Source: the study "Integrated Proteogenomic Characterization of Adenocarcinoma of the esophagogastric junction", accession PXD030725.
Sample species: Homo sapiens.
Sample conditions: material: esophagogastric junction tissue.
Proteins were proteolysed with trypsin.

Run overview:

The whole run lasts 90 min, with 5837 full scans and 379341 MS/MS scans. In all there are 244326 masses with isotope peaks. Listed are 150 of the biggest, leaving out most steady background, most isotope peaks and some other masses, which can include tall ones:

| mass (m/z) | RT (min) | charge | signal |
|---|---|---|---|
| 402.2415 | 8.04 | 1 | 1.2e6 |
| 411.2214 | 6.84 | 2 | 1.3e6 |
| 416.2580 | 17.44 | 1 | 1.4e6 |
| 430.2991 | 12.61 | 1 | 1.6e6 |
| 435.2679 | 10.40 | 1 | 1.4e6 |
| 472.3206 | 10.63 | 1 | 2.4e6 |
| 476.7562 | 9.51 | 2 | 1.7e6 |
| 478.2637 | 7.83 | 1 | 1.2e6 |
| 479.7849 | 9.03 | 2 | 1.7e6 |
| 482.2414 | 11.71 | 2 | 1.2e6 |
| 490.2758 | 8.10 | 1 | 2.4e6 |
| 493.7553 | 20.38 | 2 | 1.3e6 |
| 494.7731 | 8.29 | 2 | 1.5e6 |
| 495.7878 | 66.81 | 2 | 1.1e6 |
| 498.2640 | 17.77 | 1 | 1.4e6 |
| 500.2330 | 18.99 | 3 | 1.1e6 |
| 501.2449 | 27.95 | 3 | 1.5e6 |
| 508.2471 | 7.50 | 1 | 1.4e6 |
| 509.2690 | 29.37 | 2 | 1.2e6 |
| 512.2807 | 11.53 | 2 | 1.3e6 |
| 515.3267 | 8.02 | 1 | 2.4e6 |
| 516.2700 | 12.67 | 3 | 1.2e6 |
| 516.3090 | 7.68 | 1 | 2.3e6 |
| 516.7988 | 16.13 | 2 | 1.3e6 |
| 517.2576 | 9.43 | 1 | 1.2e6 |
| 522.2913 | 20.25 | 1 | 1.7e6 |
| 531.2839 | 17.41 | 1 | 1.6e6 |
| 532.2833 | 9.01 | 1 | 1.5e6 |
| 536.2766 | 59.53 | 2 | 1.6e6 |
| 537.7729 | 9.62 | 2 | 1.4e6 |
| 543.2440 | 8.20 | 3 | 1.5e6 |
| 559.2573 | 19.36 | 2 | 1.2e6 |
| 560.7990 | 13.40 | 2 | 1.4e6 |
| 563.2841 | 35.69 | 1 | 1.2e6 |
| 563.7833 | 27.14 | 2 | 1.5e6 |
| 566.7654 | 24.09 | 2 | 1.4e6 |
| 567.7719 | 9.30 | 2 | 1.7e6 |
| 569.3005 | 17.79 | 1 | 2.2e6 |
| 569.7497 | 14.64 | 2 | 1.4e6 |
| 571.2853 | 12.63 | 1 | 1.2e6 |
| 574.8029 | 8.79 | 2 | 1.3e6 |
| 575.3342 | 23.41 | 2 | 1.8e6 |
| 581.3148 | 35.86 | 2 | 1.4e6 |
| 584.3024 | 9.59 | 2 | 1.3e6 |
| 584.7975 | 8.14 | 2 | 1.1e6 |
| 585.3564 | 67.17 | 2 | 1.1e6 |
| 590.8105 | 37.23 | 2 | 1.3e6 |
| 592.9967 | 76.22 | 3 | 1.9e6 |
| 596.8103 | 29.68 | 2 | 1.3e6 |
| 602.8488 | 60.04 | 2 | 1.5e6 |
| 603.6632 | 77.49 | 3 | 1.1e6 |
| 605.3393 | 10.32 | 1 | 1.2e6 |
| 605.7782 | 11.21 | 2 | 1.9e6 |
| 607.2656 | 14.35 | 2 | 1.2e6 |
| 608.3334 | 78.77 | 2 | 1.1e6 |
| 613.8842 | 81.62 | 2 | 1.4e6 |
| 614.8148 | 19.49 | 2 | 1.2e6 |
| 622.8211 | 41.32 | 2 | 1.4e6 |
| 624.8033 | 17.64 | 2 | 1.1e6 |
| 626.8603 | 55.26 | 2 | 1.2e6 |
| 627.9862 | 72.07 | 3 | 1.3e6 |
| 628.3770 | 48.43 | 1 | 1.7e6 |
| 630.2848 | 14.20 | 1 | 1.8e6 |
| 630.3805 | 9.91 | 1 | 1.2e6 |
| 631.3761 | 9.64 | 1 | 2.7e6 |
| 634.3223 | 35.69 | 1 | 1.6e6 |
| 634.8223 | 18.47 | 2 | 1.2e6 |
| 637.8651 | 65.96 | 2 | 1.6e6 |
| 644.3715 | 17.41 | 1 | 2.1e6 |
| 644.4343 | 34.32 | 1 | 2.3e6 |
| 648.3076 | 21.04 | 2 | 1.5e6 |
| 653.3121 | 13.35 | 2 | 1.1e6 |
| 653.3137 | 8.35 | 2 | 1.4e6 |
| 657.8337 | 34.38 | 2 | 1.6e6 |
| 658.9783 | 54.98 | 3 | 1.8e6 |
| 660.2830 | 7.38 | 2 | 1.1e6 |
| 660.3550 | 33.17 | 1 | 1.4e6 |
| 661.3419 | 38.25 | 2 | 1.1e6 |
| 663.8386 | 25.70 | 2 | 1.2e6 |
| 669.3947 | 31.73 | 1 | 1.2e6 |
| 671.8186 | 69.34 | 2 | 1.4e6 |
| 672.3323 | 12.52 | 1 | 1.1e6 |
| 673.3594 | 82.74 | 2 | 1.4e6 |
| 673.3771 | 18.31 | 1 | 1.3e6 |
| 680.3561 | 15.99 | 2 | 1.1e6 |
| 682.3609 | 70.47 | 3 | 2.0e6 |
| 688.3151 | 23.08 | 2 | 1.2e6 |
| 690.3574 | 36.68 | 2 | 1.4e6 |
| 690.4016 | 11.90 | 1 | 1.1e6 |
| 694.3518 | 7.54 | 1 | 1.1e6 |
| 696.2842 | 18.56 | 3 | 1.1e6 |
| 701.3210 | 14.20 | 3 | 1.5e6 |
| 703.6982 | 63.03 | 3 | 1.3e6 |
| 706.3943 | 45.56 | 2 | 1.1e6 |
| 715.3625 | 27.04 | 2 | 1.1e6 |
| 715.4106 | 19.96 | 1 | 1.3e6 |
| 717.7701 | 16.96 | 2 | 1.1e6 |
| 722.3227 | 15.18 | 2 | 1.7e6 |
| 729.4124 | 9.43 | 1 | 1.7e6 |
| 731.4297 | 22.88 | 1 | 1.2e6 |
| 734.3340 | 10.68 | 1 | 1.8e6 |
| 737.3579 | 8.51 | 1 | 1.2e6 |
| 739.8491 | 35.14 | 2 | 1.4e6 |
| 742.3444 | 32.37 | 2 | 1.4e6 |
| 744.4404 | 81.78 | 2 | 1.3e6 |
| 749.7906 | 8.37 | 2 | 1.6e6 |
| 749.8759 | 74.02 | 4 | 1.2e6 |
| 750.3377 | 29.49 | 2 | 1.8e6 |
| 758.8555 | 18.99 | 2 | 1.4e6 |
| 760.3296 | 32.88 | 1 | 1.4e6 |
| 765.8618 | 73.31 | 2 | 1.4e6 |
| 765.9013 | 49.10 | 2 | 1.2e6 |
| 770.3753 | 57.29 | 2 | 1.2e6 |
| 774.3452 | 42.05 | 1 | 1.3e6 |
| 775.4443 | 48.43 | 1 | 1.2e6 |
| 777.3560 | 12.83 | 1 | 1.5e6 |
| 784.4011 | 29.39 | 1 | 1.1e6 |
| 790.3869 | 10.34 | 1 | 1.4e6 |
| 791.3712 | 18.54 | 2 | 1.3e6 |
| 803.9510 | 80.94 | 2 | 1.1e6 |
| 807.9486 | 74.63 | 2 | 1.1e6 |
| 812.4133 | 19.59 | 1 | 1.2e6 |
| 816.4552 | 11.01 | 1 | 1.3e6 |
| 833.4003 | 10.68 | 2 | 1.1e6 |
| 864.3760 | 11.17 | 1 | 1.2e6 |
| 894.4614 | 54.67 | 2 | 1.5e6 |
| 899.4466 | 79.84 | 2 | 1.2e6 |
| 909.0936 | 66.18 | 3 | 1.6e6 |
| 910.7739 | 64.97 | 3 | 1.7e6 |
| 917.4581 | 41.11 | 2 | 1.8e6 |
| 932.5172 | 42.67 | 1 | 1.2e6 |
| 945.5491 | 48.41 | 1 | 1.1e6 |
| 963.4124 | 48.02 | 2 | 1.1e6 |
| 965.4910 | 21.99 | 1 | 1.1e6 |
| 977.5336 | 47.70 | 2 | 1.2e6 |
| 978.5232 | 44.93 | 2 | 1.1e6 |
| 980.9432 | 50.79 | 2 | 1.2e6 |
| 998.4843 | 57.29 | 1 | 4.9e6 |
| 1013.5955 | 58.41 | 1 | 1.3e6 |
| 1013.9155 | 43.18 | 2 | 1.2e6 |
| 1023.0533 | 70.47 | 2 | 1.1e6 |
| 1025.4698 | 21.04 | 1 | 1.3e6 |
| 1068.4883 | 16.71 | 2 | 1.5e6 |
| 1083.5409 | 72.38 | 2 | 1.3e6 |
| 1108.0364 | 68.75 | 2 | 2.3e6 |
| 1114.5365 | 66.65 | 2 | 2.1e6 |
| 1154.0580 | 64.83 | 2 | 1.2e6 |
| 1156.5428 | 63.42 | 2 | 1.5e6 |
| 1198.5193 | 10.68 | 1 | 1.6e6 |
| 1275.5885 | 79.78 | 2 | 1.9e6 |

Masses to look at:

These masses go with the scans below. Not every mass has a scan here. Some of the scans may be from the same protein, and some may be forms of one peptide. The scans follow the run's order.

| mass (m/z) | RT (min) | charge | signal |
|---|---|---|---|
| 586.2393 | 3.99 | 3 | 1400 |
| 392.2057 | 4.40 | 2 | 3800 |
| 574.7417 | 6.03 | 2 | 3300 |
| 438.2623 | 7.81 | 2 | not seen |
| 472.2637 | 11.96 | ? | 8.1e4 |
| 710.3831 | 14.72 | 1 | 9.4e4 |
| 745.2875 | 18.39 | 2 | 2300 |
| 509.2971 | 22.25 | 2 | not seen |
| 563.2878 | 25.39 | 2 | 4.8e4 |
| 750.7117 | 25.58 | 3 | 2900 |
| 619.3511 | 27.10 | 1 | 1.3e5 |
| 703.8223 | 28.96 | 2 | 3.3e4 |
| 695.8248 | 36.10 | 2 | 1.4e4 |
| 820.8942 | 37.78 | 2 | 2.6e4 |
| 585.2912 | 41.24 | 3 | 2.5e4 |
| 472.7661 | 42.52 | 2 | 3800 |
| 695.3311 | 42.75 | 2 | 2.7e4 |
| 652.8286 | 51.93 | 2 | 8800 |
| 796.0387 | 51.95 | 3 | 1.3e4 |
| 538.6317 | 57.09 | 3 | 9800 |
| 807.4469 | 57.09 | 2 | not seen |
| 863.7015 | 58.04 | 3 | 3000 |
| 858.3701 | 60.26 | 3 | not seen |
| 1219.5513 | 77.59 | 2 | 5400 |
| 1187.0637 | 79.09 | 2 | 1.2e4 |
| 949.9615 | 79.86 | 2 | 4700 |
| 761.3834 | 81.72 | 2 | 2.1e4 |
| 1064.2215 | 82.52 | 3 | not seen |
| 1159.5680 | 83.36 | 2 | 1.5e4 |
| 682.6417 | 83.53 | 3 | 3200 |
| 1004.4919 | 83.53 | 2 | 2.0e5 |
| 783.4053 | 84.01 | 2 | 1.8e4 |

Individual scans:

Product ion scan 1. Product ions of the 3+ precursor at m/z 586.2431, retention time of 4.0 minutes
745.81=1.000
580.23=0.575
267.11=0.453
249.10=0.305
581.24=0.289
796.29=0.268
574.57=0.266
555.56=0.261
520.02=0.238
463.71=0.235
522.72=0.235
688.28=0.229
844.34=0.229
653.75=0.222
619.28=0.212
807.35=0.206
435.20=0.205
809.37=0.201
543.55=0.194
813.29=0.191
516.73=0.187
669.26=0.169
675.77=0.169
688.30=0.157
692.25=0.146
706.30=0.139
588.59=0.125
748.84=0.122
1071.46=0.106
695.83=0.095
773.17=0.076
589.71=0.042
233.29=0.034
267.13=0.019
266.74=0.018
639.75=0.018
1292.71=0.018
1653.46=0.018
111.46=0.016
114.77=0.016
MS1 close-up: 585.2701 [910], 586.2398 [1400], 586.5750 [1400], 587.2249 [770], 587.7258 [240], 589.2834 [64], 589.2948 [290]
Putative peptide: EHDSAEGSHTSGQSN[Deamidated]GR, low / EHDSAEGSHTSGQ[Deamidated]SNGR, very low
Protein: Protein argonaute-2 (AGO2, Q9UKV8), if the peptide is right
Marked peaks (top candidate): {"249.10": "b2-H2O", "267.11": "b2", "463.71": "y9-H2O^2", "580.23": "precursor-H2O^3", "619.28": "y6", "653.75": "b13-NH3^2", "669.26": "b6", "688.30": "y14^2", "745.81": "y15^2", "807.35": "y8", "813.29": "b8", "1071.46": "y11-NH3"}

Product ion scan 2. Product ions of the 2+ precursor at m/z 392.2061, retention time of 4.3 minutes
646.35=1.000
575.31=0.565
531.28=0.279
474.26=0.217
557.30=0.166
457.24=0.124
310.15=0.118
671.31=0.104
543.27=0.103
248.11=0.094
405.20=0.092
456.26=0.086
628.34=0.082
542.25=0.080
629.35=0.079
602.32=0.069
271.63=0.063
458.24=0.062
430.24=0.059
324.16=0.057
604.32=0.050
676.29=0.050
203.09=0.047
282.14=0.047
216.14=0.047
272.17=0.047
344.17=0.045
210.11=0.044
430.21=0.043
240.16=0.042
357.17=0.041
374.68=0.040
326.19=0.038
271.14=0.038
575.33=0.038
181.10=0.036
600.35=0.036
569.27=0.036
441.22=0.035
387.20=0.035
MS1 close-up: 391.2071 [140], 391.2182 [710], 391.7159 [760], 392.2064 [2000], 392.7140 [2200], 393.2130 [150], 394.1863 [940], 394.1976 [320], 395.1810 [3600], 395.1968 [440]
Putative peptide: HATPTTR, high
Protein: Prominin-1 (PROM1, O43490)
Marked peaks: {"310.15": "b3", "456.26": "y4-H2O", "457.24": "y4-NH3", "474.26": "y4", "557.30": "y5-H2O", "575.31": "y5", "628.34": "y6-H2O", "646.35": "y6"}

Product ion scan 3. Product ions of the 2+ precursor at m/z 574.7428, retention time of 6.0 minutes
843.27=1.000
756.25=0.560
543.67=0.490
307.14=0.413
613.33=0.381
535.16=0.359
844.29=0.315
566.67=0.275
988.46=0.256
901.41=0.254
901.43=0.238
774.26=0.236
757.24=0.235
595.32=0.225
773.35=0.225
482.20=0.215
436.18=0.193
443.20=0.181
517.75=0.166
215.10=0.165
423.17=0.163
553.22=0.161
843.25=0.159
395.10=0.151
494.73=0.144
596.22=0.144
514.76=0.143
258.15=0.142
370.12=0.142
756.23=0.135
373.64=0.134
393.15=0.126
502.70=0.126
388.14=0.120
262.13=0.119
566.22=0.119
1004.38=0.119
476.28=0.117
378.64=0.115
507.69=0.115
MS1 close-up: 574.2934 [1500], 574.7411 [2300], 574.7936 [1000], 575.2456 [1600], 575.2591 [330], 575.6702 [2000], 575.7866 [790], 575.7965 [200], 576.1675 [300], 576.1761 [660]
Putative peptide: C[Carbamidomethyl]SQC[Carbamidomethyl]HTVEK, very high
Protein: Cytochrome c (CYCS, P99999)
Marked peaks: {"258.15": "y2-H2O", "378.64": "b6-H2O^2", "476.28": "y4", "494.73": "y8^2", "566.22": "precursor-NH3^2", "595.32": "y5-H2O", "613.33": "y5", "756.25": "b6-H2O", "757.24": "b6-NH3", "773.35": "y6", "774.26": "b6", "901.43": "y7", "988.46": "y8"}

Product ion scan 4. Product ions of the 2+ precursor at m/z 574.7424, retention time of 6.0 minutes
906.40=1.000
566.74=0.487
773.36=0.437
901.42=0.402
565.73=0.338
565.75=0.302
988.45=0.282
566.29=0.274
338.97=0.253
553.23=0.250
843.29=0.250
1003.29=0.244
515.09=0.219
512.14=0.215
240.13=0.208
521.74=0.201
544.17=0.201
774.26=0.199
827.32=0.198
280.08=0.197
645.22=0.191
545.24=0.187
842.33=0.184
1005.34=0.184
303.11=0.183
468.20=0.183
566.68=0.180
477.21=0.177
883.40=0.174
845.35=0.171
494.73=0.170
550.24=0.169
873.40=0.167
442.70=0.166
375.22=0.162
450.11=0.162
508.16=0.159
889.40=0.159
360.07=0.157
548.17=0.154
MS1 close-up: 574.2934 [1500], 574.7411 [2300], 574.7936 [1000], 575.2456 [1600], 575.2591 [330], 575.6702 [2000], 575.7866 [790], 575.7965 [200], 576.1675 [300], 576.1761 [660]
Same precursor as scan 3 and at about the same time. Shared peaks include scan 3's b6, y6, y7, y8 and y8^2.
Putative peptide: C[Carbamidomethyl]SQC[Carbamidomethyl]HTVEK, high
Protein: Cytochrome c (CYCS, P99999)
Marked peaks: {"375.22": "y3", "442.70": "y7-NH3^2", "494.73": "y8^2", "565.73": "precursor-H2O^2", "773.36": "y6", "774.26": "b6", "883.40": "y7-H2O", "901.42": "y7", "988.45": "y8"}

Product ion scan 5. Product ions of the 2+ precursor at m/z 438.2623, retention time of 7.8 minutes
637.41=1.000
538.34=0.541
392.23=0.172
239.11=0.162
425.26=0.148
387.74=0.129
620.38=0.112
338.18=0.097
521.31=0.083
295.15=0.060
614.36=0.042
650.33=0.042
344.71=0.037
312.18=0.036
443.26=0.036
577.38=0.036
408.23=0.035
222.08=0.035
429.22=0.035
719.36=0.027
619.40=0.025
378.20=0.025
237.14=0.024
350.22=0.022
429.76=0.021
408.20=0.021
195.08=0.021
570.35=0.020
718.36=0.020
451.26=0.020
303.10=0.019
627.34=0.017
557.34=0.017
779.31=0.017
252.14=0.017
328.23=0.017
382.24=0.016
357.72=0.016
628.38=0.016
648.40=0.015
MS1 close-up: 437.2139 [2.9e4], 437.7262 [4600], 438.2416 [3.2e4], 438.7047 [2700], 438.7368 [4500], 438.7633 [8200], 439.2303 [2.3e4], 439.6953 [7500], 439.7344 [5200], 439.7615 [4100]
Putative peptide: THVLLHR, very high
Protein: AP-3 complex subunit beta-1 (AP3B1, O00203)
Marked peaks: {"239.11": "b2", "295.15": "y2-NH3", "312.18": "y2", "338.18": "b3", "387.74": "y6^2", "408.23": "y3-NH3", "425.26": "y3", "451.26": "b4", "521.31": "y4-NH3", "538.34": "y4", "620.38": "y5-NH3", "637.41": "y5"}

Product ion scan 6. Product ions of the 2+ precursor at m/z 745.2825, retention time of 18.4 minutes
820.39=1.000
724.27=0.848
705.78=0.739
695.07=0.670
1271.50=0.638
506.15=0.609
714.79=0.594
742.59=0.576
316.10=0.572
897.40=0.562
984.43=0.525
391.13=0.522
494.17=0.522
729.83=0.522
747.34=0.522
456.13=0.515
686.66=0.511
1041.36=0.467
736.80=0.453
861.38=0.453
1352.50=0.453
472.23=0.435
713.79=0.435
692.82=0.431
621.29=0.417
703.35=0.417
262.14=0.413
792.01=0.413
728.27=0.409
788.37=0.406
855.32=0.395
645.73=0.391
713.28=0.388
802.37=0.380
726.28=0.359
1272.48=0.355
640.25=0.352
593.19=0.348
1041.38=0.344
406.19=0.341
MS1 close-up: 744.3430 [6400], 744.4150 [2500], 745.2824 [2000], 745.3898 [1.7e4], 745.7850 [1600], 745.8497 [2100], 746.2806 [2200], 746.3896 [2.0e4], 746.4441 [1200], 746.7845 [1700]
Putative peptide: M[Oxidation]ADGDSFNEMNSR, low
Protein: Armadillo repeat-containing protein 1 (ARMC1, Q9NVT9), if the peptide is right
Marked peaks: {"316.10": "b3-H2O", "391.13": "b4", "506.15": "b5", "593.19": "b6", "897.40": "y7", "984.43": "y8", "1271.50": "y11"}

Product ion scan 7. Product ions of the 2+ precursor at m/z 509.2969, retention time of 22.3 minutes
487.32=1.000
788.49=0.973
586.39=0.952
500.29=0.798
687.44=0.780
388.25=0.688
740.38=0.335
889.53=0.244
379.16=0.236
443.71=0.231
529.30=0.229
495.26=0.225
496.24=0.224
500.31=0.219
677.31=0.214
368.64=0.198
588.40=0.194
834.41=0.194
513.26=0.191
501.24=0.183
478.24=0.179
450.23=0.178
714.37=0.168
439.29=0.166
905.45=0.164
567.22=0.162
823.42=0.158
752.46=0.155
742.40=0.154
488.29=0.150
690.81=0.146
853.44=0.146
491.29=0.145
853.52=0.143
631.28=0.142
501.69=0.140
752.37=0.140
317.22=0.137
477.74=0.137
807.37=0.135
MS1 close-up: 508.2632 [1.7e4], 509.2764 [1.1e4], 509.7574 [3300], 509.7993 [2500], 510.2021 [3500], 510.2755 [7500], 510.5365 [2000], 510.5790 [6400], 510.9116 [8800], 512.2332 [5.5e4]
Putative peptide: QTTTVVAGIK, very high
Protein: Prominin-1 (PROM1, O43490)
Marked peaks: {"317.22": "y3", "388.25": "y4", "487.32": "y5", "500.29": "precursor-H2O^2", "513.26": "b5-H2O", "586.39": "y6", "687.44": "y7", "740.38": "b8-H2O", "788.49": "y8", "889.53": "y9"}

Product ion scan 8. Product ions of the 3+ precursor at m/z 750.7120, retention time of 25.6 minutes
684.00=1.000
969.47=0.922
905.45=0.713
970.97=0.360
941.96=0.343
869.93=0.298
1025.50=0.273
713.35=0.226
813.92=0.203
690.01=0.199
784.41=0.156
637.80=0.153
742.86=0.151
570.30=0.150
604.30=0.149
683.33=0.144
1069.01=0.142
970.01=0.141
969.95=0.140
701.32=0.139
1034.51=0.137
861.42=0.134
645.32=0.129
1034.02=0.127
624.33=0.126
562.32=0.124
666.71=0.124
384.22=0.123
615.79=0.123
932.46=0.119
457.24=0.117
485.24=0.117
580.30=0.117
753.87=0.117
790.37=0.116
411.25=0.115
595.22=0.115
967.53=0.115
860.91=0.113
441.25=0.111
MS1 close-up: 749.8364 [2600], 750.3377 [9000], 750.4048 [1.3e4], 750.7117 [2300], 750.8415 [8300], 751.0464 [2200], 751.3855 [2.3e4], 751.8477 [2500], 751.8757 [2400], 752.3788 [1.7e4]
Putative peptide: IAQGAAN[Deamidated]GINFLHENHHIHR, very low / IAQGAANGINFLHEN[Deamidated]HHIHR, very low / IAQGAANGIN[Deamidated]FLHENHHIHR, very low
Protein: Interleukin-1 receptor-associated kinase 4 (IRAK4, Q9NWZ3), if the peptide is right
Marked peaks (top candidate): {"441.25": "b5", "562.32": "y4", "860.91": "y14-H2O^2", "861.42": "y14-NH3^2", "869.93": "y14^2", "905.45": "y15^2", "932.46": "y16-NH3^2", "969.47": "y17^2", "1069.01": "y19^2"}

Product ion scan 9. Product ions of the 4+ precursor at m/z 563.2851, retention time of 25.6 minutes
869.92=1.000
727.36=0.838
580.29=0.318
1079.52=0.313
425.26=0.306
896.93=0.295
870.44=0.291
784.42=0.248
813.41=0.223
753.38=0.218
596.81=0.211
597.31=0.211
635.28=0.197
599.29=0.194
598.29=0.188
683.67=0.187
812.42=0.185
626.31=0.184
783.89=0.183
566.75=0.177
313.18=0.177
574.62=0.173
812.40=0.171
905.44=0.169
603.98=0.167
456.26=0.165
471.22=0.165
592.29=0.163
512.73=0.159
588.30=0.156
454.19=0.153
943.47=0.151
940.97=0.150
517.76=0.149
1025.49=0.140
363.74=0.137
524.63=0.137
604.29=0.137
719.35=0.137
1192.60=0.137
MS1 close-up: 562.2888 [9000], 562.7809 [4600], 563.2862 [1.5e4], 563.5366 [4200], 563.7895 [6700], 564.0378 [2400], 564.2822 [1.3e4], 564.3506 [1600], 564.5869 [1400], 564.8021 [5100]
Putative peptide: IAQGAAN[Deamidated]GINFLHENHHIHR, very high
Protein: Interleukin-1 receptor-associated kinase 4 (IRAK4, Q9NWZ3)
Marked peaks: {"313.18": "b3", "425.26": "y3", "580.29": "y14^3", "588.30": "y9-NH3^2", "596.81": "y9^2", "603.98": "y15^3", "719.35": "b14^2", "727.36": "y11^2", "783.89": "y12^2", "812.42": "y13^2", "813.41": "y6", "869.92": "y14^2", "896.93": "y15-NH3^2", "905.44": "y15^2", "940.97": "y16^2", "1079.52": "y8", "1192.60": "y9"}

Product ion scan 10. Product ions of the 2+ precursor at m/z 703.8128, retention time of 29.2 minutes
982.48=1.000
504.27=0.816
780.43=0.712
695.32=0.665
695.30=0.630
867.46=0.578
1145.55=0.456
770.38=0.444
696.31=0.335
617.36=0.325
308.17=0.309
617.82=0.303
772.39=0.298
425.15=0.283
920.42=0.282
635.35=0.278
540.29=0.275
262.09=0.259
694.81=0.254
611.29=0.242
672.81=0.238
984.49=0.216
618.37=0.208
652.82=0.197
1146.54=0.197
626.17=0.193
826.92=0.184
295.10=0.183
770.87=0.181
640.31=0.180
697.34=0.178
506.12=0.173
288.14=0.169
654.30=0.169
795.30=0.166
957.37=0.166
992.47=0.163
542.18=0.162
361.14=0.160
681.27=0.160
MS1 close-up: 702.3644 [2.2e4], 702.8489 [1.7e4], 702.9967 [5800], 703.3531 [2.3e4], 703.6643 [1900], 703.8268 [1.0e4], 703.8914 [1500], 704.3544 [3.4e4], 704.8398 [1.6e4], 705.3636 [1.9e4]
Putative peptide: M[Oxidation]NYDSYLAQTGK, very high
Protein: Prominin-1 (PROM1, O43490)
Marked peaks: {"262.09": "b2", "425.15": "b3", "504.27": "y5", "617.36": "y6", "694.81": "precursor-H2O^2", "695.30": "precursor-NH3^2", "780.43": "y7", "867.46": "y8", "957.37": "b8-NH3", "982.48": "y9", "1145.55": "y10"}

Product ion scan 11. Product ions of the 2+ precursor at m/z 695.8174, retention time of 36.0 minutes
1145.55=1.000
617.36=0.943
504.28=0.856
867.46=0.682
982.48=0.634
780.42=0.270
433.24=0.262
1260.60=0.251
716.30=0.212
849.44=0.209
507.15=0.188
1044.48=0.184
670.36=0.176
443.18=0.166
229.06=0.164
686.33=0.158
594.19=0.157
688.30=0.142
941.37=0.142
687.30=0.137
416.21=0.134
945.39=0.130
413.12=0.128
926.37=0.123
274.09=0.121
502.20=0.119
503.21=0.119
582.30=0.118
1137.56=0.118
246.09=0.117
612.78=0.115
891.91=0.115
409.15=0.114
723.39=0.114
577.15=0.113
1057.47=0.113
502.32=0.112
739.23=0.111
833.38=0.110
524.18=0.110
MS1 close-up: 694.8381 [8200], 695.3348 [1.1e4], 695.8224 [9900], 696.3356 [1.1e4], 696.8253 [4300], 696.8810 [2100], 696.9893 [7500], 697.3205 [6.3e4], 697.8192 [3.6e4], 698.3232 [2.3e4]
Compared with scan 10, this peptide measures about 15.99 Da lighter. Shared peaks include scan 10's y5, y6, y7, y8, y9 and y10. Shifted by that mass: that scan's b3 to 409.15.
Putative peptide: MNYDSYLAQTGK, very high
Protein: Prominin-1 (PROM1, O43490)
Marked peaks: {"229.06": "b2-NH3", "246.09": "b2", "409.15": "b3", "416.21": "y4-NH3", "433.24": "y4", "504.28": "y5", "507.15": "b4-NH3", "524.18": "b4", "594.19": "b5-NH3", "617.36": "y6", "687.30": "precursor-NH3^2", "780.42": "y7", "849.44": "y8-H2O", "867.46": "y8", "941.37": "b8-NH3", "982.48": "y9", "1145.55": "y10"}

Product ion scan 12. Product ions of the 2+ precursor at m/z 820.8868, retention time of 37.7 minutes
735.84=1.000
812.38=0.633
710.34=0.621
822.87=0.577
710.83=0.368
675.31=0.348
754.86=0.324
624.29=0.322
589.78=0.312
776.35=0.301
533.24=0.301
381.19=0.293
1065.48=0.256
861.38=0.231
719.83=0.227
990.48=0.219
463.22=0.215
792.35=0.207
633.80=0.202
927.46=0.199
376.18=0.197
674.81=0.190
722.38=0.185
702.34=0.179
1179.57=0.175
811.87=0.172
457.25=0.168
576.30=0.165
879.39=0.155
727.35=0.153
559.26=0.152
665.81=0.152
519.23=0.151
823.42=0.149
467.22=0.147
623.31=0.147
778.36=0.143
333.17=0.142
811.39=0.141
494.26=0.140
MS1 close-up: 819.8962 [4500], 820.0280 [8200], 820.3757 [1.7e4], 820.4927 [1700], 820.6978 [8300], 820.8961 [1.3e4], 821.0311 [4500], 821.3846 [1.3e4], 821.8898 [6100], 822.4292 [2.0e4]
Putative peptide: VGSHPEGGASWLSTAAN, high
Protein: Armadillo repeat-containing protein 1 (ARMC1, Q9NVT9)
Marked peaks: {"376.18": "y4", "381.19": "b4", "463.22": "y5", "533.24": "b11^2", "576.30": "y6", "589.78": "b12^2", "624.29": "b13-H2O^2", "674.81": "b14-H2O^2", "710.34": "b15-H2O^2", "754.86": "b16^2", "792.35": "b9", "811.87": "precursor-H2O^2", "812.38": "precursor-NH3^2", "861.38": "b10-H2O", "879.39": "b10", "1065.48": "b11"}

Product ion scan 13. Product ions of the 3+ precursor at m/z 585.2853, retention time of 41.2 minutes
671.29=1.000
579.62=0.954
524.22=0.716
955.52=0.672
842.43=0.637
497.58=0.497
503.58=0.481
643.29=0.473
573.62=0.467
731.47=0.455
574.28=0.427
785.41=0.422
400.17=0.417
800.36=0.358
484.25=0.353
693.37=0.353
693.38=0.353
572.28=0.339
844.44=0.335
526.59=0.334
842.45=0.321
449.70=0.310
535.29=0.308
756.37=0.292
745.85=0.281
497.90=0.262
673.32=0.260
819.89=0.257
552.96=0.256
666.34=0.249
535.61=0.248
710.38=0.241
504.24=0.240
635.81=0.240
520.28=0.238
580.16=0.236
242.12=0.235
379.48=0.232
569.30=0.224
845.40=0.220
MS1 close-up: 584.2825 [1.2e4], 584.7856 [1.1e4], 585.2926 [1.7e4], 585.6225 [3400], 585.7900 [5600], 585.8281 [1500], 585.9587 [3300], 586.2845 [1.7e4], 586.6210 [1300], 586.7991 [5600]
Putative peptide: DRDHFQLGTLSHTLN, high
Protein: AP-3 complex subunit beta-1 (AP3B1, O00203)
Marked peaks: {"400.17": "b6^2", "484.25": "y4", "524.22": "b4", "579.62": "precursor-NH3^3", "635.81": "b11^2", "643.29": "a5", "666.34": "y6-H2O", "671.29": "b5", "745.85": "b13-H2O^2", "785.41": "y7", "842.43": "y8", "955.52": "y9"}

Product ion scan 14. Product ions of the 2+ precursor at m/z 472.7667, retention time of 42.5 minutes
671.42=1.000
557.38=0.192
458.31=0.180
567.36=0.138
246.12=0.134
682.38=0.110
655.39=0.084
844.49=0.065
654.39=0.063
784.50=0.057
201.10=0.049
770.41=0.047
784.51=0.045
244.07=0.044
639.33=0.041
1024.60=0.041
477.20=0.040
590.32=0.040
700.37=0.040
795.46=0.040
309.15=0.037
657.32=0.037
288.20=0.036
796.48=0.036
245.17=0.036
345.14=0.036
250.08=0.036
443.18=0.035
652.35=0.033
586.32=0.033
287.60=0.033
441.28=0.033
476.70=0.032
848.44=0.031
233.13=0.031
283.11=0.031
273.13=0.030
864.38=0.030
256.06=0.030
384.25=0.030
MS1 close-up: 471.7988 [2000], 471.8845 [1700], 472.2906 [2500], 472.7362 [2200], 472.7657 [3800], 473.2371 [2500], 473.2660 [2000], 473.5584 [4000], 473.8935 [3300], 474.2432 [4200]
Putative peptide: C[Carbamidomethyl]LNVGLIR, very high
Protein: Interleukin-1 receptor-associated kinase 4 (IRAK4, Q9NWZ3)
Marked peaks: {"288.20": "y2", "441.28": "y4-NH3", "458.31": "y4", "557.38": "y5", "639.33": "b6-H2O", "654.39": "y6-NH3", "671.42": "y6"}

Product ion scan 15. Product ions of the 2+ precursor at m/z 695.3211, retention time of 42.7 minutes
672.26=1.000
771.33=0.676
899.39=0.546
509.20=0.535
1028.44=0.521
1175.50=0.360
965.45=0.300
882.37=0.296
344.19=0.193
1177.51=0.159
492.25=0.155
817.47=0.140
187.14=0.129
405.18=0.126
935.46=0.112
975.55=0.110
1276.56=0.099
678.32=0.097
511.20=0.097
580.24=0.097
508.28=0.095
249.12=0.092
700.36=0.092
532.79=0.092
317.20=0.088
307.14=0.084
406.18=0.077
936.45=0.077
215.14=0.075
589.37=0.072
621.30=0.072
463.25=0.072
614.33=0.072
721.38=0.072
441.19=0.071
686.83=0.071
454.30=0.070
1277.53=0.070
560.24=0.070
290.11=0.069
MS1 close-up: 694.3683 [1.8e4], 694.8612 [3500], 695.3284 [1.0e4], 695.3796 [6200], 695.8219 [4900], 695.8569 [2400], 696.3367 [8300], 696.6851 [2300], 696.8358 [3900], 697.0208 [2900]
Putative peptide: LTFEQVYSDC[Carbamidomethyl]K, very high
Protein: Prominin-1 (PROM1, O43490)
Marked peaks: {"187.14": "a2", "249.12": "int TF", "290.11": "y2-NH3", "307.14": "y2", "344.19": "b3-H2O", "441.19": "y7-H2O^2", "509.20": "y4", "672.26": "y5", "700.36": "b6-H2O", "771.33": "y6", "882.37": "y7-NH3", "899.39": "y7", "1028.44": "y8", "1175.50": "y9", "1276.56": "y10"}

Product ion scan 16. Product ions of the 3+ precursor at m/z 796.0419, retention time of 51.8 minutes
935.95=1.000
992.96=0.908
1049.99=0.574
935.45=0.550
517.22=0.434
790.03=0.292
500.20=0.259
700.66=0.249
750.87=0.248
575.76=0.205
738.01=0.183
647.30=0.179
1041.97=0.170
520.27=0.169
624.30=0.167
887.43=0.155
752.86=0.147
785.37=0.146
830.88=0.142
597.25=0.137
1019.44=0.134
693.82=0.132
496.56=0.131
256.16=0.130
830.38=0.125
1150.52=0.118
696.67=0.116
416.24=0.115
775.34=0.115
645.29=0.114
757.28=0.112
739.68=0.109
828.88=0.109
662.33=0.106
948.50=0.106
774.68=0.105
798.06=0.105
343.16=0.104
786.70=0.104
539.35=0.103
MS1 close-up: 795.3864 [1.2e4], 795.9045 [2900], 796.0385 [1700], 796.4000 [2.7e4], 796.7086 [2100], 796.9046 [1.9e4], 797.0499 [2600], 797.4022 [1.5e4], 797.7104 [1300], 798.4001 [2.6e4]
Putative peptide: SSLNDPLC[Carbamidomethyl]LVHPSSETC[Carbamidomethyl]NSIR, high
Protein: Prominin-1 (PROM1, O43490)
Marked peaks: {"343.16": "int LND", "500.20": "b5-NH3", "517.22": "b5", "575.76": "y10^2", "597.25": "b6-NH3", "693.82": "y12^2", "790.03": "precursor-H2O^3", "830.38": "y14^2", "830.88": "y14^2 isotope", "935.45": "y16^2", "935.95": "y16^2 isotope", "992.96": "y17^2", "1049.99": "y18^2", "1150.52": "y10"}

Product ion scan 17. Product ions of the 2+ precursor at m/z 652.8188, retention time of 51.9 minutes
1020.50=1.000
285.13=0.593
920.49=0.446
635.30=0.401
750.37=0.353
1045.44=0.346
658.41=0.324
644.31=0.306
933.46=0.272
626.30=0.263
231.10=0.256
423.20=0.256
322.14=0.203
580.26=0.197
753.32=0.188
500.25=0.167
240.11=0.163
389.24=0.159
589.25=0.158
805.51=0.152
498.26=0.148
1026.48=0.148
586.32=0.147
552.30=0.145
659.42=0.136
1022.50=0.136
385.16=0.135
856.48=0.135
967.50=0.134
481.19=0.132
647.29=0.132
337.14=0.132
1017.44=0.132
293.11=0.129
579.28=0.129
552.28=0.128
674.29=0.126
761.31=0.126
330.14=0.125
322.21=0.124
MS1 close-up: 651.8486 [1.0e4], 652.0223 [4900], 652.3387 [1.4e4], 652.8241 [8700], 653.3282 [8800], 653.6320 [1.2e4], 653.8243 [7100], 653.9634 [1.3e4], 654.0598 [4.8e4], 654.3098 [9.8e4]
Putative peptide: FHSFSFYELK, very high
Protein: Interleukin-1 receptor-associated kinase 4 (IRAK4, Q9NWZ3)
Marked peaks: {"285.13": "b2", "322.14": "int SFS", "389.24": "y3", "552.30": "y4", "579.28": "y9^2", "644.31": "precursor-NH3^2", "753.32": "b6", "933.46": "y7", "1017.44": "a8", "1020.50": "y8", "1045.44": "b8"}

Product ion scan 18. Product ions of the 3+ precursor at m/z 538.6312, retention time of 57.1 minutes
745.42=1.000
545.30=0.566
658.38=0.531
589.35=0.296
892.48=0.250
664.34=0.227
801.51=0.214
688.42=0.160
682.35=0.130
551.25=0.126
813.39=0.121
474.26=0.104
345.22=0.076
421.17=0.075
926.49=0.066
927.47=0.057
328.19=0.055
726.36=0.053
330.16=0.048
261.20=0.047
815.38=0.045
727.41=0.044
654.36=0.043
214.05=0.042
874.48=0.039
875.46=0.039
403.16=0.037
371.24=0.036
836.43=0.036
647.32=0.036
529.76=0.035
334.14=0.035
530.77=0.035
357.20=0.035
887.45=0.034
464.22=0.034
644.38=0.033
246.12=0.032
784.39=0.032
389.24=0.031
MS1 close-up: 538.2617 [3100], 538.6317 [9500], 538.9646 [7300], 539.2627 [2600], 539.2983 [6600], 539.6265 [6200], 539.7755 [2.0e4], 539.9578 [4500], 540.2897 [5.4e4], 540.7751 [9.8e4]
Putative peptide: TVHSGSLMLVTVELK, high
Protein: AP-3 complex subunit beta-1 (AP3B1, O00203)
Marked peaks: {"330.16": "int TVE", "389.24": "y3", "464.22": "b5-H2O", "551.25": "b6-H2O", "589.35": "y5", "664.34": "b7-H2O", "682.35": "b7", "688.42": "y6", "801.51": "y7", "813.39": "b8", "926.49": "b9"}
Likely co-fragmented peptide: KEPELFQTVAEGLR/3 at m/z 539.62, with y3 345.22, y4 474.26, y5 545.30, y7 745.42

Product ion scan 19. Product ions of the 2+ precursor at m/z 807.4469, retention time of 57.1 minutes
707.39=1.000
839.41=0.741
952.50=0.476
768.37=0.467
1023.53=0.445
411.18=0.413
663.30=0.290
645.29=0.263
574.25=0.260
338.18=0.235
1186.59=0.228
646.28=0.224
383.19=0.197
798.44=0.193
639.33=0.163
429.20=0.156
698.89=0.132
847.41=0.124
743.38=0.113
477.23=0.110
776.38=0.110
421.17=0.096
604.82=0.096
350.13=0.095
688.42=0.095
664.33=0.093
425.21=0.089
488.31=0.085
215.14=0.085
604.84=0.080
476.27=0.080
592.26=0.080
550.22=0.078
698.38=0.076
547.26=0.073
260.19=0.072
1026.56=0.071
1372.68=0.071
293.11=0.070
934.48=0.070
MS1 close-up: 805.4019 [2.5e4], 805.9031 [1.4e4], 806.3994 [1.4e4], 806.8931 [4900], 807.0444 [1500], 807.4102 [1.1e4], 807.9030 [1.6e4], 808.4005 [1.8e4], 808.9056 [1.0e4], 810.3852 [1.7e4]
Putative peptide: TVHSGSLMLVTVELK, high
Protein: AP-3 complex subunit beta-1 (AP3B1, O00203)
Marked peaks: {"260.19": "y2", "338.18": "b3", "425.21": "b4", "488.31": "y4", "664.33": "b7-H2O", "688.42": "y6", "698.38": "y13-H2O^2", "698.89": "y13-NH3^2", "707.39": "y13^2", "798.44": "precursor-H2O^2"}
Likely co-fragmented peptide: ELGEYALAEYTEVK/2 at m/z 807.90, with b4 429.20, y4 476.27, b5 592.26, y5 639.33, b6 663.30, y6 768.37, b7 776.38, y7 839.41, b8 847.41, y8 952.50, y9 1023.53, y10 1186.59

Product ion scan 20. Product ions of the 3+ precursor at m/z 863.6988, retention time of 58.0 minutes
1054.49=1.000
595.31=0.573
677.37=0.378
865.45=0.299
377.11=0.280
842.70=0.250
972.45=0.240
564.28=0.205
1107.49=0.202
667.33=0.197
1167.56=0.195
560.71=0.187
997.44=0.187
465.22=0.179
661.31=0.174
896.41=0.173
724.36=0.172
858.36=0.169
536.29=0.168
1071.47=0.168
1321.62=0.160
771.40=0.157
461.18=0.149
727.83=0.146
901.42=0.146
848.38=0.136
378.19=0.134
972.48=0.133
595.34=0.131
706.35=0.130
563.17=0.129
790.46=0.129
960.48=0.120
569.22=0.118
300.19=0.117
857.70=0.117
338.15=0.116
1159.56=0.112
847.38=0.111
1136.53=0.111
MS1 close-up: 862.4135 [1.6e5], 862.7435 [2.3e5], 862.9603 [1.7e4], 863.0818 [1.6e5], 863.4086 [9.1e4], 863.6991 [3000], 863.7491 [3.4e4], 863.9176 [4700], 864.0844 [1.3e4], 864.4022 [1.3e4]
Putative peptide: M[Oxidation]NDADSTSVEAMYSVASQC[Carbamidomethyl]LHEK, high
Protein: Interleukin-1 receptor-associated kinase 4 (IRAK4, Q9NWZ3)
Marked peaks: {"377.11": "b3", "563.17": "b5", "661.31": "y11^2", "857.70": "precursor-H2O^3", "901.42": "y7", "972.45": "y8", "1054.49": "y9-NH3", "1071.47": "y19^2", "1321.62": "y11"}

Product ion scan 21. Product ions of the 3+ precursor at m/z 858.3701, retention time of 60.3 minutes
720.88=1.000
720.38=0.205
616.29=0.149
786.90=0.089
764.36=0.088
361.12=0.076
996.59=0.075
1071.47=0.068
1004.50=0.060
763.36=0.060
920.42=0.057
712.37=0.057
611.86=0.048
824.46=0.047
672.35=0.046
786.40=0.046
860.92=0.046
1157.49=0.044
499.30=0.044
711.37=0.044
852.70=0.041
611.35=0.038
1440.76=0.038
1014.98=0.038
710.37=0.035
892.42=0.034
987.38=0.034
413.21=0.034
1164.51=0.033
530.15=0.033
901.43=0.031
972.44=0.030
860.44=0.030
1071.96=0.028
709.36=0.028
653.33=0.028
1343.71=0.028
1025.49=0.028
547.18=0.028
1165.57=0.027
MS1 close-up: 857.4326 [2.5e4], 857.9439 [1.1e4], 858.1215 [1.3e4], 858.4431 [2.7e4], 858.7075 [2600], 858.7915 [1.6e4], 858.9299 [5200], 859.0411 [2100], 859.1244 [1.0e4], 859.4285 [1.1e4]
Compared with scan 20, this peptide measures about 15.99 Da lighter. Shared peaks include scan 20's y7 and y19^2. Moved by the same mass: scan 20's b3 to 361.12, b5 to 547.18.
Putative peptide: MNDADSTSVEAMYSVASQC[Carbamidomethyl]LHEK, high
Protein: Interleukin-1 receptor-associated kinase 4 (IRAK4, Q9NWZ3)
Marked peaks: {"361.12": "b3", "413.21": "y3", "530.15": "b5-NH3", "547.18": "b5", "852.70": "precursor-NH3^3", "901.43": "y7", "1071.47": "y19^2", "1164.51": "y21^2"}
Likely co-fragmented peptide: AAMPPQIIQFPEDQK/2 at m/z 856.94, with y5 616.29, b7 709.36, y6 763.36, y8 1004.50

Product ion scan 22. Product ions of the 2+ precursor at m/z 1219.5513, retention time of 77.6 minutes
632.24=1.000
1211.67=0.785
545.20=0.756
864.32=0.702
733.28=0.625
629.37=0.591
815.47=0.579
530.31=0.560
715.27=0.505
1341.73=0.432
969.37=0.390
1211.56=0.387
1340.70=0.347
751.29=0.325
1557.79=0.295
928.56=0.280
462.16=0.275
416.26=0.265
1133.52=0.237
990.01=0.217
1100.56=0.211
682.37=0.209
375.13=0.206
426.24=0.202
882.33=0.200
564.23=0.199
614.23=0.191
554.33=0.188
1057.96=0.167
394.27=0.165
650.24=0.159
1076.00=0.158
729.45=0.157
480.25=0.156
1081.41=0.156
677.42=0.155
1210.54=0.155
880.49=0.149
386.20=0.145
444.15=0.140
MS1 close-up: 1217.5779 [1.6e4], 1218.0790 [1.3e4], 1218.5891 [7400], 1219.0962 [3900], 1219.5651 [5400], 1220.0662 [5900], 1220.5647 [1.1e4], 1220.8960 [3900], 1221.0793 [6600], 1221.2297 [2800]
Putative peptide: [Acetyl]-MNSSTSTMSEEPDALSVVNQLR, very high
Protein: Armadillo repeat-containing protein 1 (ARMC1, Q9NVT9)
Marked peaks: {"375.13": "b3", "416.26": "y3", "444.15": "b4-H2O", "462.16": "b4", "530.31": "y4", "545.20": "b5-H2O", "629.37": "y5", "632.24": "b6-H2O", "650.24": "b6", "733.28": "b7-H2O", "751.29": "b7", "815.47": "y7", "864.32": "b8-H2O", "882.33": "b8", "928.56": "y8", "969.37": "b9", "1076.00": "y20^2", "1210.54": "precursor-H2O^2", "1211.67": "y11", "1340.70": "y12"}

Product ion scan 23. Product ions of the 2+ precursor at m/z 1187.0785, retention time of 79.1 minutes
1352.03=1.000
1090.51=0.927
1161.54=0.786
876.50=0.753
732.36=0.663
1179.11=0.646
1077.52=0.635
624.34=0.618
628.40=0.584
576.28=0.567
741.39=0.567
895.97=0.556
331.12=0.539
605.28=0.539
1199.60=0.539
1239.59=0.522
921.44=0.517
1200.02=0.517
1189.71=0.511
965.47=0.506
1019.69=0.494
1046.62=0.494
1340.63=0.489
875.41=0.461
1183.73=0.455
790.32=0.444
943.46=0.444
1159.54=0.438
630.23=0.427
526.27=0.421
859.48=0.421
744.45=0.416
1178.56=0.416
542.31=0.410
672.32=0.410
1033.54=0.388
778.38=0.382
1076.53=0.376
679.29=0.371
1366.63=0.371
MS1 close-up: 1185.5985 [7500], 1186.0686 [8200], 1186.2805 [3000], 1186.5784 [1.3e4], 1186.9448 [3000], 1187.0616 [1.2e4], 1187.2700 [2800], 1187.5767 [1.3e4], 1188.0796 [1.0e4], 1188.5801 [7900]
Putative peptide: FSSDELQILTYQLC[Carbamidomethyl]HTYVR, low
Protein: Protein argonaute-2 (AGO2, Q9UKV8), if the peptide is right
Marked peaks: {"679.29": "b6", "790.32": "b7-NH3", "895.97": "y14-NH3^2", "1076.53": "y8", "1178.56": "precursor-NH3^2", "1239.59": "y9", "1340.63": "y10"}

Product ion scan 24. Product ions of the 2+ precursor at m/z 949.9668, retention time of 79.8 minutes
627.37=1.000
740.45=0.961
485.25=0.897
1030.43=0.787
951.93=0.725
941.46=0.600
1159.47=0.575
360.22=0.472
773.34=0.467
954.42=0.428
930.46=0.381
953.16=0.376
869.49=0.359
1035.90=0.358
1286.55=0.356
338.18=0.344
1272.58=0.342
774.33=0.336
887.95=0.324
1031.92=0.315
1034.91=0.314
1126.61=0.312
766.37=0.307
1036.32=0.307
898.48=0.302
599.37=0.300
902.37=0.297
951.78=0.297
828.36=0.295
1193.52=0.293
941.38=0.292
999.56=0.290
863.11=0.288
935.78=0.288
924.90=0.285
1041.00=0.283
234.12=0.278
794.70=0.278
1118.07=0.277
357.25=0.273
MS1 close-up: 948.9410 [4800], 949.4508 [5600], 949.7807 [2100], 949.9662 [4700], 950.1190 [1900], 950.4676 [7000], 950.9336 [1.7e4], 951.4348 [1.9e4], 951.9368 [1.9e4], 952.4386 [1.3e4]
Putative peptide: LALTDILEQEQC[Carbamidomethyl]FYR, very high
Protein: Transcription initiation factor TFIID subunit 2 (TAF2, Q6P1X5)
Marked peaks: {"338.18": "y2", "485.25": "y3", "599.37": "a6", "627.37": "b6", "740.45": "b7", "773.34": "y5", "869.49": "b8", "902.37": "y6", "941.46": "precursor-NH3^2", "1030.43": "y7", "1126.61": "b10", "1159.47": "y8", "1272.58": "y9"}

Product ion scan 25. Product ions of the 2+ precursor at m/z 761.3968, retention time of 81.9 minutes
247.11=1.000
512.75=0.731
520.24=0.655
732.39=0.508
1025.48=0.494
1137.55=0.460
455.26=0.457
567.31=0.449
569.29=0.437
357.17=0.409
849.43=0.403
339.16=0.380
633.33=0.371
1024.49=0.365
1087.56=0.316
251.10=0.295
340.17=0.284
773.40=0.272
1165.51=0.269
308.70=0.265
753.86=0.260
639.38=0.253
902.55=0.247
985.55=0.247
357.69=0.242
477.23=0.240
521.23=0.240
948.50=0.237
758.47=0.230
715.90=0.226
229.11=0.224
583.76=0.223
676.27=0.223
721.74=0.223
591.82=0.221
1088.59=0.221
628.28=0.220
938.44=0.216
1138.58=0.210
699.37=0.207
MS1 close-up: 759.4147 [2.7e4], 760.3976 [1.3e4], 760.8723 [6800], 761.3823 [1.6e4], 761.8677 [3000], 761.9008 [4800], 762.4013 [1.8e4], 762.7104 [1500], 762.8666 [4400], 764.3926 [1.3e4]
Putative peptide: EVQYIVLQNIATM, high
Protein: AP-3 complex subunit beta-1 (AP3B1, O00203)
Marked peaks: {"229.11": "b2", "251.10": "y2", "339.16": "b3-H2O", "357.17": "b3", "455.26": "int VLQN", "520.24": "b4", "633.33": "b5", "732.39": "b6", "985.55": "y9-NH3", "1087.56": "b9"}

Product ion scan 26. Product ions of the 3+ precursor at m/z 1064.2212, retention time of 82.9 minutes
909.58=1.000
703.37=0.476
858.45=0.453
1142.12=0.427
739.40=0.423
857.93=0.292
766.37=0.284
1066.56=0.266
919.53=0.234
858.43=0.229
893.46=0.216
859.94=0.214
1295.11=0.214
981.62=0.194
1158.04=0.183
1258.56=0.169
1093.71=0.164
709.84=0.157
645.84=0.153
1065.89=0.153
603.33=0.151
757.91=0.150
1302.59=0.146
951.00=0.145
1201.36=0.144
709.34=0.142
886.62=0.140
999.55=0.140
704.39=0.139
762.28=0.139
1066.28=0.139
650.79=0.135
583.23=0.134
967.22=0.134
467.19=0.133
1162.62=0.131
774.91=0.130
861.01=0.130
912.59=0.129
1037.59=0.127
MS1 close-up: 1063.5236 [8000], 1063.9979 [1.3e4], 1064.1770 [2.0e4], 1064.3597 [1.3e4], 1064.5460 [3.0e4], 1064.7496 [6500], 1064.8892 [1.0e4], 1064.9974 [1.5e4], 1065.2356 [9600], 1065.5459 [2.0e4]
Putative peptide: EQGVLTGMNETSAVIIAAPQNFTPSVIFQK, low
Protein: AP-3 complex subunit beta-1 (AP3B1, O00203), if the peptide is right
Marked peaks: {"645.84": "y11-H2O^2", "703.37": "y12^2", "704.39": "y6-NH3", "919.53": "y8", "1162.62": "y10-H2O"}

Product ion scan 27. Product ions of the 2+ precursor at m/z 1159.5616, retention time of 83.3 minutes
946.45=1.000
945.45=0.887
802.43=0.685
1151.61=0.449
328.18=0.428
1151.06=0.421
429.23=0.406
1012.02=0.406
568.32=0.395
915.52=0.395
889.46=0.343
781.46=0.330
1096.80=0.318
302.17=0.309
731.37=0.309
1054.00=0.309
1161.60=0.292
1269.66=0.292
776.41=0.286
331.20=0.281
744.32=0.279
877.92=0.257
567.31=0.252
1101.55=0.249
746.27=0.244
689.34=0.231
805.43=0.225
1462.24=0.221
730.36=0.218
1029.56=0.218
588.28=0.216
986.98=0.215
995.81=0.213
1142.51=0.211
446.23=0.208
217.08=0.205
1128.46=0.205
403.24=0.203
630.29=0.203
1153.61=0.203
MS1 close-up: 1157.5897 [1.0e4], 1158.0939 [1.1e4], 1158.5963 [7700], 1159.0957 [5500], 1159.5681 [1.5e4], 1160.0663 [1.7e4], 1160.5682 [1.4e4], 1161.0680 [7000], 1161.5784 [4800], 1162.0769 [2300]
Putative peptide: VLDTPYLLNEDWEYYLSGK, high
Protein: Prominin-1 (PROM1, O43490)
Marked peaks: {"429.23": "b4", "567.31": "y5", "689.34": "b6", "730.36": "y6", "802.43": "b7", "915.52": "b8", "945.45": "y15^2", "986.98": "y16-H2O^2", "1029.56": "b9", "1142.51": "y9-H2O", "1151.06": "precursor-NH3^2"}

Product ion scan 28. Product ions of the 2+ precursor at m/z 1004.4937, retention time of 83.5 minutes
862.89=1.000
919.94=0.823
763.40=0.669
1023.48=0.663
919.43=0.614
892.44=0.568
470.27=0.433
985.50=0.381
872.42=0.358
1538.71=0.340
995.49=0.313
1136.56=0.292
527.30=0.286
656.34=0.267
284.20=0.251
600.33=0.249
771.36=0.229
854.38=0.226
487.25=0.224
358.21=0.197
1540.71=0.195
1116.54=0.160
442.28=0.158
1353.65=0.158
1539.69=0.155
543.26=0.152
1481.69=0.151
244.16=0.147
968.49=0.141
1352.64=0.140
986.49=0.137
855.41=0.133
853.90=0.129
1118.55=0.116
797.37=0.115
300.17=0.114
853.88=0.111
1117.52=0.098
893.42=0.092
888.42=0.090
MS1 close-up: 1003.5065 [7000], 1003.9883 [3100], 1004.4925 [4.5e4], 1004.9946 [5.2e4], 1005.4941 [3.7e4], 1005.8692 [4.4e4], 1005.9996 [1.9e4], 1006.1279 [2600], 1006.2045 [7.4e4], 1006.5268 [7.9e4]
Putative peptide: GIIWGEDTLMEYLENPK, very high
Protein: Cytochrome c (CYCS, P99999)
Marked peaks: {"244.16": "y2", "284.20": "b3", "358.21": "y3", "470.27": "b4", "487.25": "y4", "527.30": "b5", "600.33": "y5", "656.34": "b6", "763.40": "y6", "771.36": "b7", "853.90": "y14-H2O^2", "854.38": "y14-NH3^2", "862.89": "y14^2", "872.42": "b8", "892.44": "y7", "919.43": "y15^2", "919.94": "y15^2 isotope", "985.50": "b9", "995.49": "precursor-H2O^2", "1023.48": "y8", "1116.54": "b10", "1118.55": "y9-H2O", "1136.56": "y9", "1352.64": "y11", "1353.65": "y11 isotope", "1481.69": "y12", "1538.71": "y13"}

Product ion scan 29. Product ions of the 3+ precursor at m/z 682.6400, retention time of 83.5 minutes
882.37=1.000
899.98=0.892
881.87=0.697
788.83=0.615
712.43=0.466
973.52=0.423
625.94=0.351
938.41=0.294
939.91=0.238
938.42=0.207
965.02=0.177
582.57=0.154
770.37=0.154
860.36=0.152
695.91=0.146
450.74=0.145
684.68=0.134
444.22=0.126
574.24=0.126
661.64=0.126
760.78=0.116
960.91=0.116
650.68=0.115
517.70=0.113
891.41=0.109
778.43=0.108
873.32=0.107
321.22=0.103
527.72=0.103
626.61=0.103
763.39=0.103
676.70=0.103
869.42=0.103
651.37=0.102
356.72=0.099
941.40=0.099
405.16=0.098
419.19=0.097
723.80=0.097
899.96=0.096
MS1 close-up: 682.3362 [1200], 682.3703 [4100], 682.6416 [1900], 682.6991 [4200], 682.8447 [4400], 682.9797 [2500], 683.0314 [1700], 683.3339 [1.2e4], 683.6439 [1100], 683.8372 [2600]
Putative peptide: GIIWGEDTLMEYLENPK and a calcium ion in place of two protons (+37.947 Da), position not fixed by the fragments, very low
Protein: Cytochrome c (CYCS, P99999), if the peptide is right
Marked peaks: {"625.94": "y15^3", "763.39": "y6", "788.83": "y13^2", "881.87": "y14^2", "882.37": "y14^2 isotope", "938.41": "y15^2"}

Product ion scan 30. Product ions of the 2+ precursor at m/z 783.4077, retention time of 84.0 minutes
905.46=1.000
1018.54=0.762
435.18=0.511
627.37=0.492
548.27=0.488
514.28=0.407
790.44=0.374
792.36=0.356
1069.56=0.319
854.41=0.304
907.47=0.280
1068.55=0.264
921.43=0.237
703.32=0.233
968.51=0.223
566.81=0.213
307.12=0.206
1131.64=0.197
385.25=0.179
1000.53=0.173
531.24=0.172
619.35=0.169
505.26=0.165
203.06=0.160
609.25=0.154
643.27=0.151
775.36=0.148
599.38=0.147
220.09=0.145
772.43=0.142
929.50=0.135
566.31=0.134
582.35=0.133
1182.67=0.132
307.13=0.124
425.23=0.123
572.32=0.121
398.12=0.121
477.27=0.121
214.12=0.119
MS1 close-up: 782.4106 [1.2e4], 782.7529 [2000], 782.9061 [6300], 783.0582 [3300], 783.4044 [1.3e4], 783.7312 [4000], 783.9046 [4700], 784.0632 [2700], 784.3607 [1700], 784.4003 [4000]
Putative peptide: LLASEIYDILQSSN, very high
Protein: Armadillo repeat-containing protein 1 (ARMC1, Q9NVT9)
Marked peaks: {"203.06": "y2-NH3", "220.09": "y2", "307.13": "y3", "385.25": "b4", "435.18": "y4", "514.28": "b5", "531.24": "y5-NH3", "548.27": "y5", "599.38": "a6", "627.37": "b6", "772.43": "b7-H2O", "790.44": "b7", "905.46": "b8", "921.43": "y8-H2O", "1000.53": "b9-H2O", "1018.54": "b9", "1131.64": "b10"}

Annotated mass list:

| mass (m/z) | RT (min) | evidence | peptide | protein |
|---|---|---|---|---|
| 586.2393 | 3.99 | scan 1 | EHDSAEGSHTSGQSN[Deamidated]GR (uncertain) | AGO2, if the peptide is right |
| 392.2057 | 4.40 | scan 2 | HATPTTR | PROM1 |
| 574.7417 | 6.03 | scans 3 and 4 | C[Carbamidomethyl]SQC[Carbamidomethyl]HTVEK | CYCS |
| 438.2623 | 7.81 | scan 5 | THVLLHR | AP3B1 |
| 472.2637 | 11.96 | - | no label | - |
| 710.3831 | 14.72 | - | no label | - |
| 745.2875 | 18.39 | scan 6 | M[Oxidation]ADGDSFNEMNSR (uncertain) | ARMC1, if the peptide is right |
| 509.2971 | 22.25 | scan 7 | QTTTVVAGIK | PROM1 |
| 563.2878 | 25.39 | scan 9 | IAQGAAN[Deamidated]GINFLHENHHIHR | IRAK4 |
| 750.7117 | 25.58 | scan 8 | IAQGAAN[Deamidated]GINFLHENHHIHR (only a guess) | IRAK4, if the peptide is right |
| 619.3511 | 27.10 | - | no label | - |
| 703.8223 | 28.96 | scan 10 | M[Oxidation]NYDSYLAQTGK | PROM1 |
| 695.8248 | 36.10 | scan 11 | MNYDSYLAQTGK | PROM1 |
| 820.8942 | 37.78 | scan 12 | VGSHPEGGASWLSTAAN | ARMC1 |
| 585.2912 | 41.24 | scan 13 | DRDHFQLGTLSHTLN | AP3B1 |
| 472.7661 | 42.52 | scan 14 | C[Carbamidomethyl]LNVGLIR | IRAK4 |
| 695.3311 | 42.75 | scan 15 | LTFEQVYSDC[Carbamidomethyl]K | PROM1 |
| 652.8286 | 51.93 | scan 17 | FHSFSFYELK | IRAK4 |
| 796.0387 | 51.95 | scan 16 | SSLNDPLC[Carbamidomethyl]LVHPSSETC[Carbamidomethyl]NSIR | PROM1 |
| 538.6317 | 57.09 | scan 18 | TVHSGSLMLVTVELK | AP3B1 |
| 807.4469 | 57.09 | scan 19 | TVHSGSLMLVTVELK | AP3B1 |
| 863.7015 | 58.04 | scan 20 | M[Oxidation]NDADSTSVEAMYSVASQC[Carbamidomethyl]LHEK | IRAK4 |
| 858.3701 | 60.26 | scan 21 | MNDADSTSVEAMYSVASQC[Carbamidomethyl]LHEK | IRAK4 |
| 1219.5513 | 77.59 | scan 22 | [Acetyl]-MNSSTSTMSEEPDALSVVNQLR | ARMC1 |
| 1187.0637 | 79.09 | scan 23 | FSSDELQILTYQLC[Carbamidomethyl]HTYVR (uncertain) | AGO2, if the peptide is right |
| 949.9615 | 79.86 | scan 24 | LALTDILEQEQC[Carbamidomethyl]FYR | TAF2 |
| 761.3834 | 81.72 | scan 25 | EVQYIVLQNIATM | AP3B1 |
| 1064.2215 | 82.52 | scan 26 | EQGVLTGMNETSAVIIAAPQNFTPSVIFQK (uncertain) | AP3B1, if the peptide is right |
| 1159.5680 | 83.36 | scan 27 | VLDTPYLLNEDWEYYLSGK | PROM1 |
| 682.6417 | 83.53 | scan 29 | GIIWGEDTLMEYLENPK, carrying a calcium ion in place of two protons (+37.947 Da) at an undetermined site (only a guess) | CYCS, if the peptide is right |
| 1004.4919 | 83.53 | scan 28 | GIIWGEDTLMEYLENPK | CYCS |
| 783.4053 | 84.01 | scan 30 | LLASEIYDILQSSN | ARMC1 |

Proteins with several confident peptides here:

- Scans 2, 7, 10, 11, 15, 16 and 27: 6 peptides of Prominin-1 (PROM1, O43490). These scans cover residues 300-320, 374-383, 466-472, 527-545, 554-564 and 629-640 of its 865 residues.
- Scans 3, 4 and 28: 2 peptides of Cytochrome c (CYCS, P99999). These scans cover residues 15-23 and 57-73 of its 105 residues. Scan 29 may belong here too.
- Scans 5, 13, 18, 19 and 25: 4 peptides of AP-3 complex subunit beta-1 (AP3B1, O00203). These scans cover residues 348-360, 613-627, 870-876 and 1049-1063 of its 1094 residues. Scan 26 may belong here too.
- Scans 9, 14, 17, 20 and 21: 4 peptides of Interleukin-1 receptor-associated kinase 4 (IRAK4, Q9NWZ3). These scans cover residues 13-20, 165-174, 291-310 and 418-440 of its 460 residues. Scan 8 may belong here too.
- Scans 12, 22 and 30: 3 peptides of Armadillo repeat-containing protein 1 (ARMC1, Q9NVT9). These scans cover residues 1-22, 101-114 and 258-274 of its 282 residues. Scan 6 may belong here too.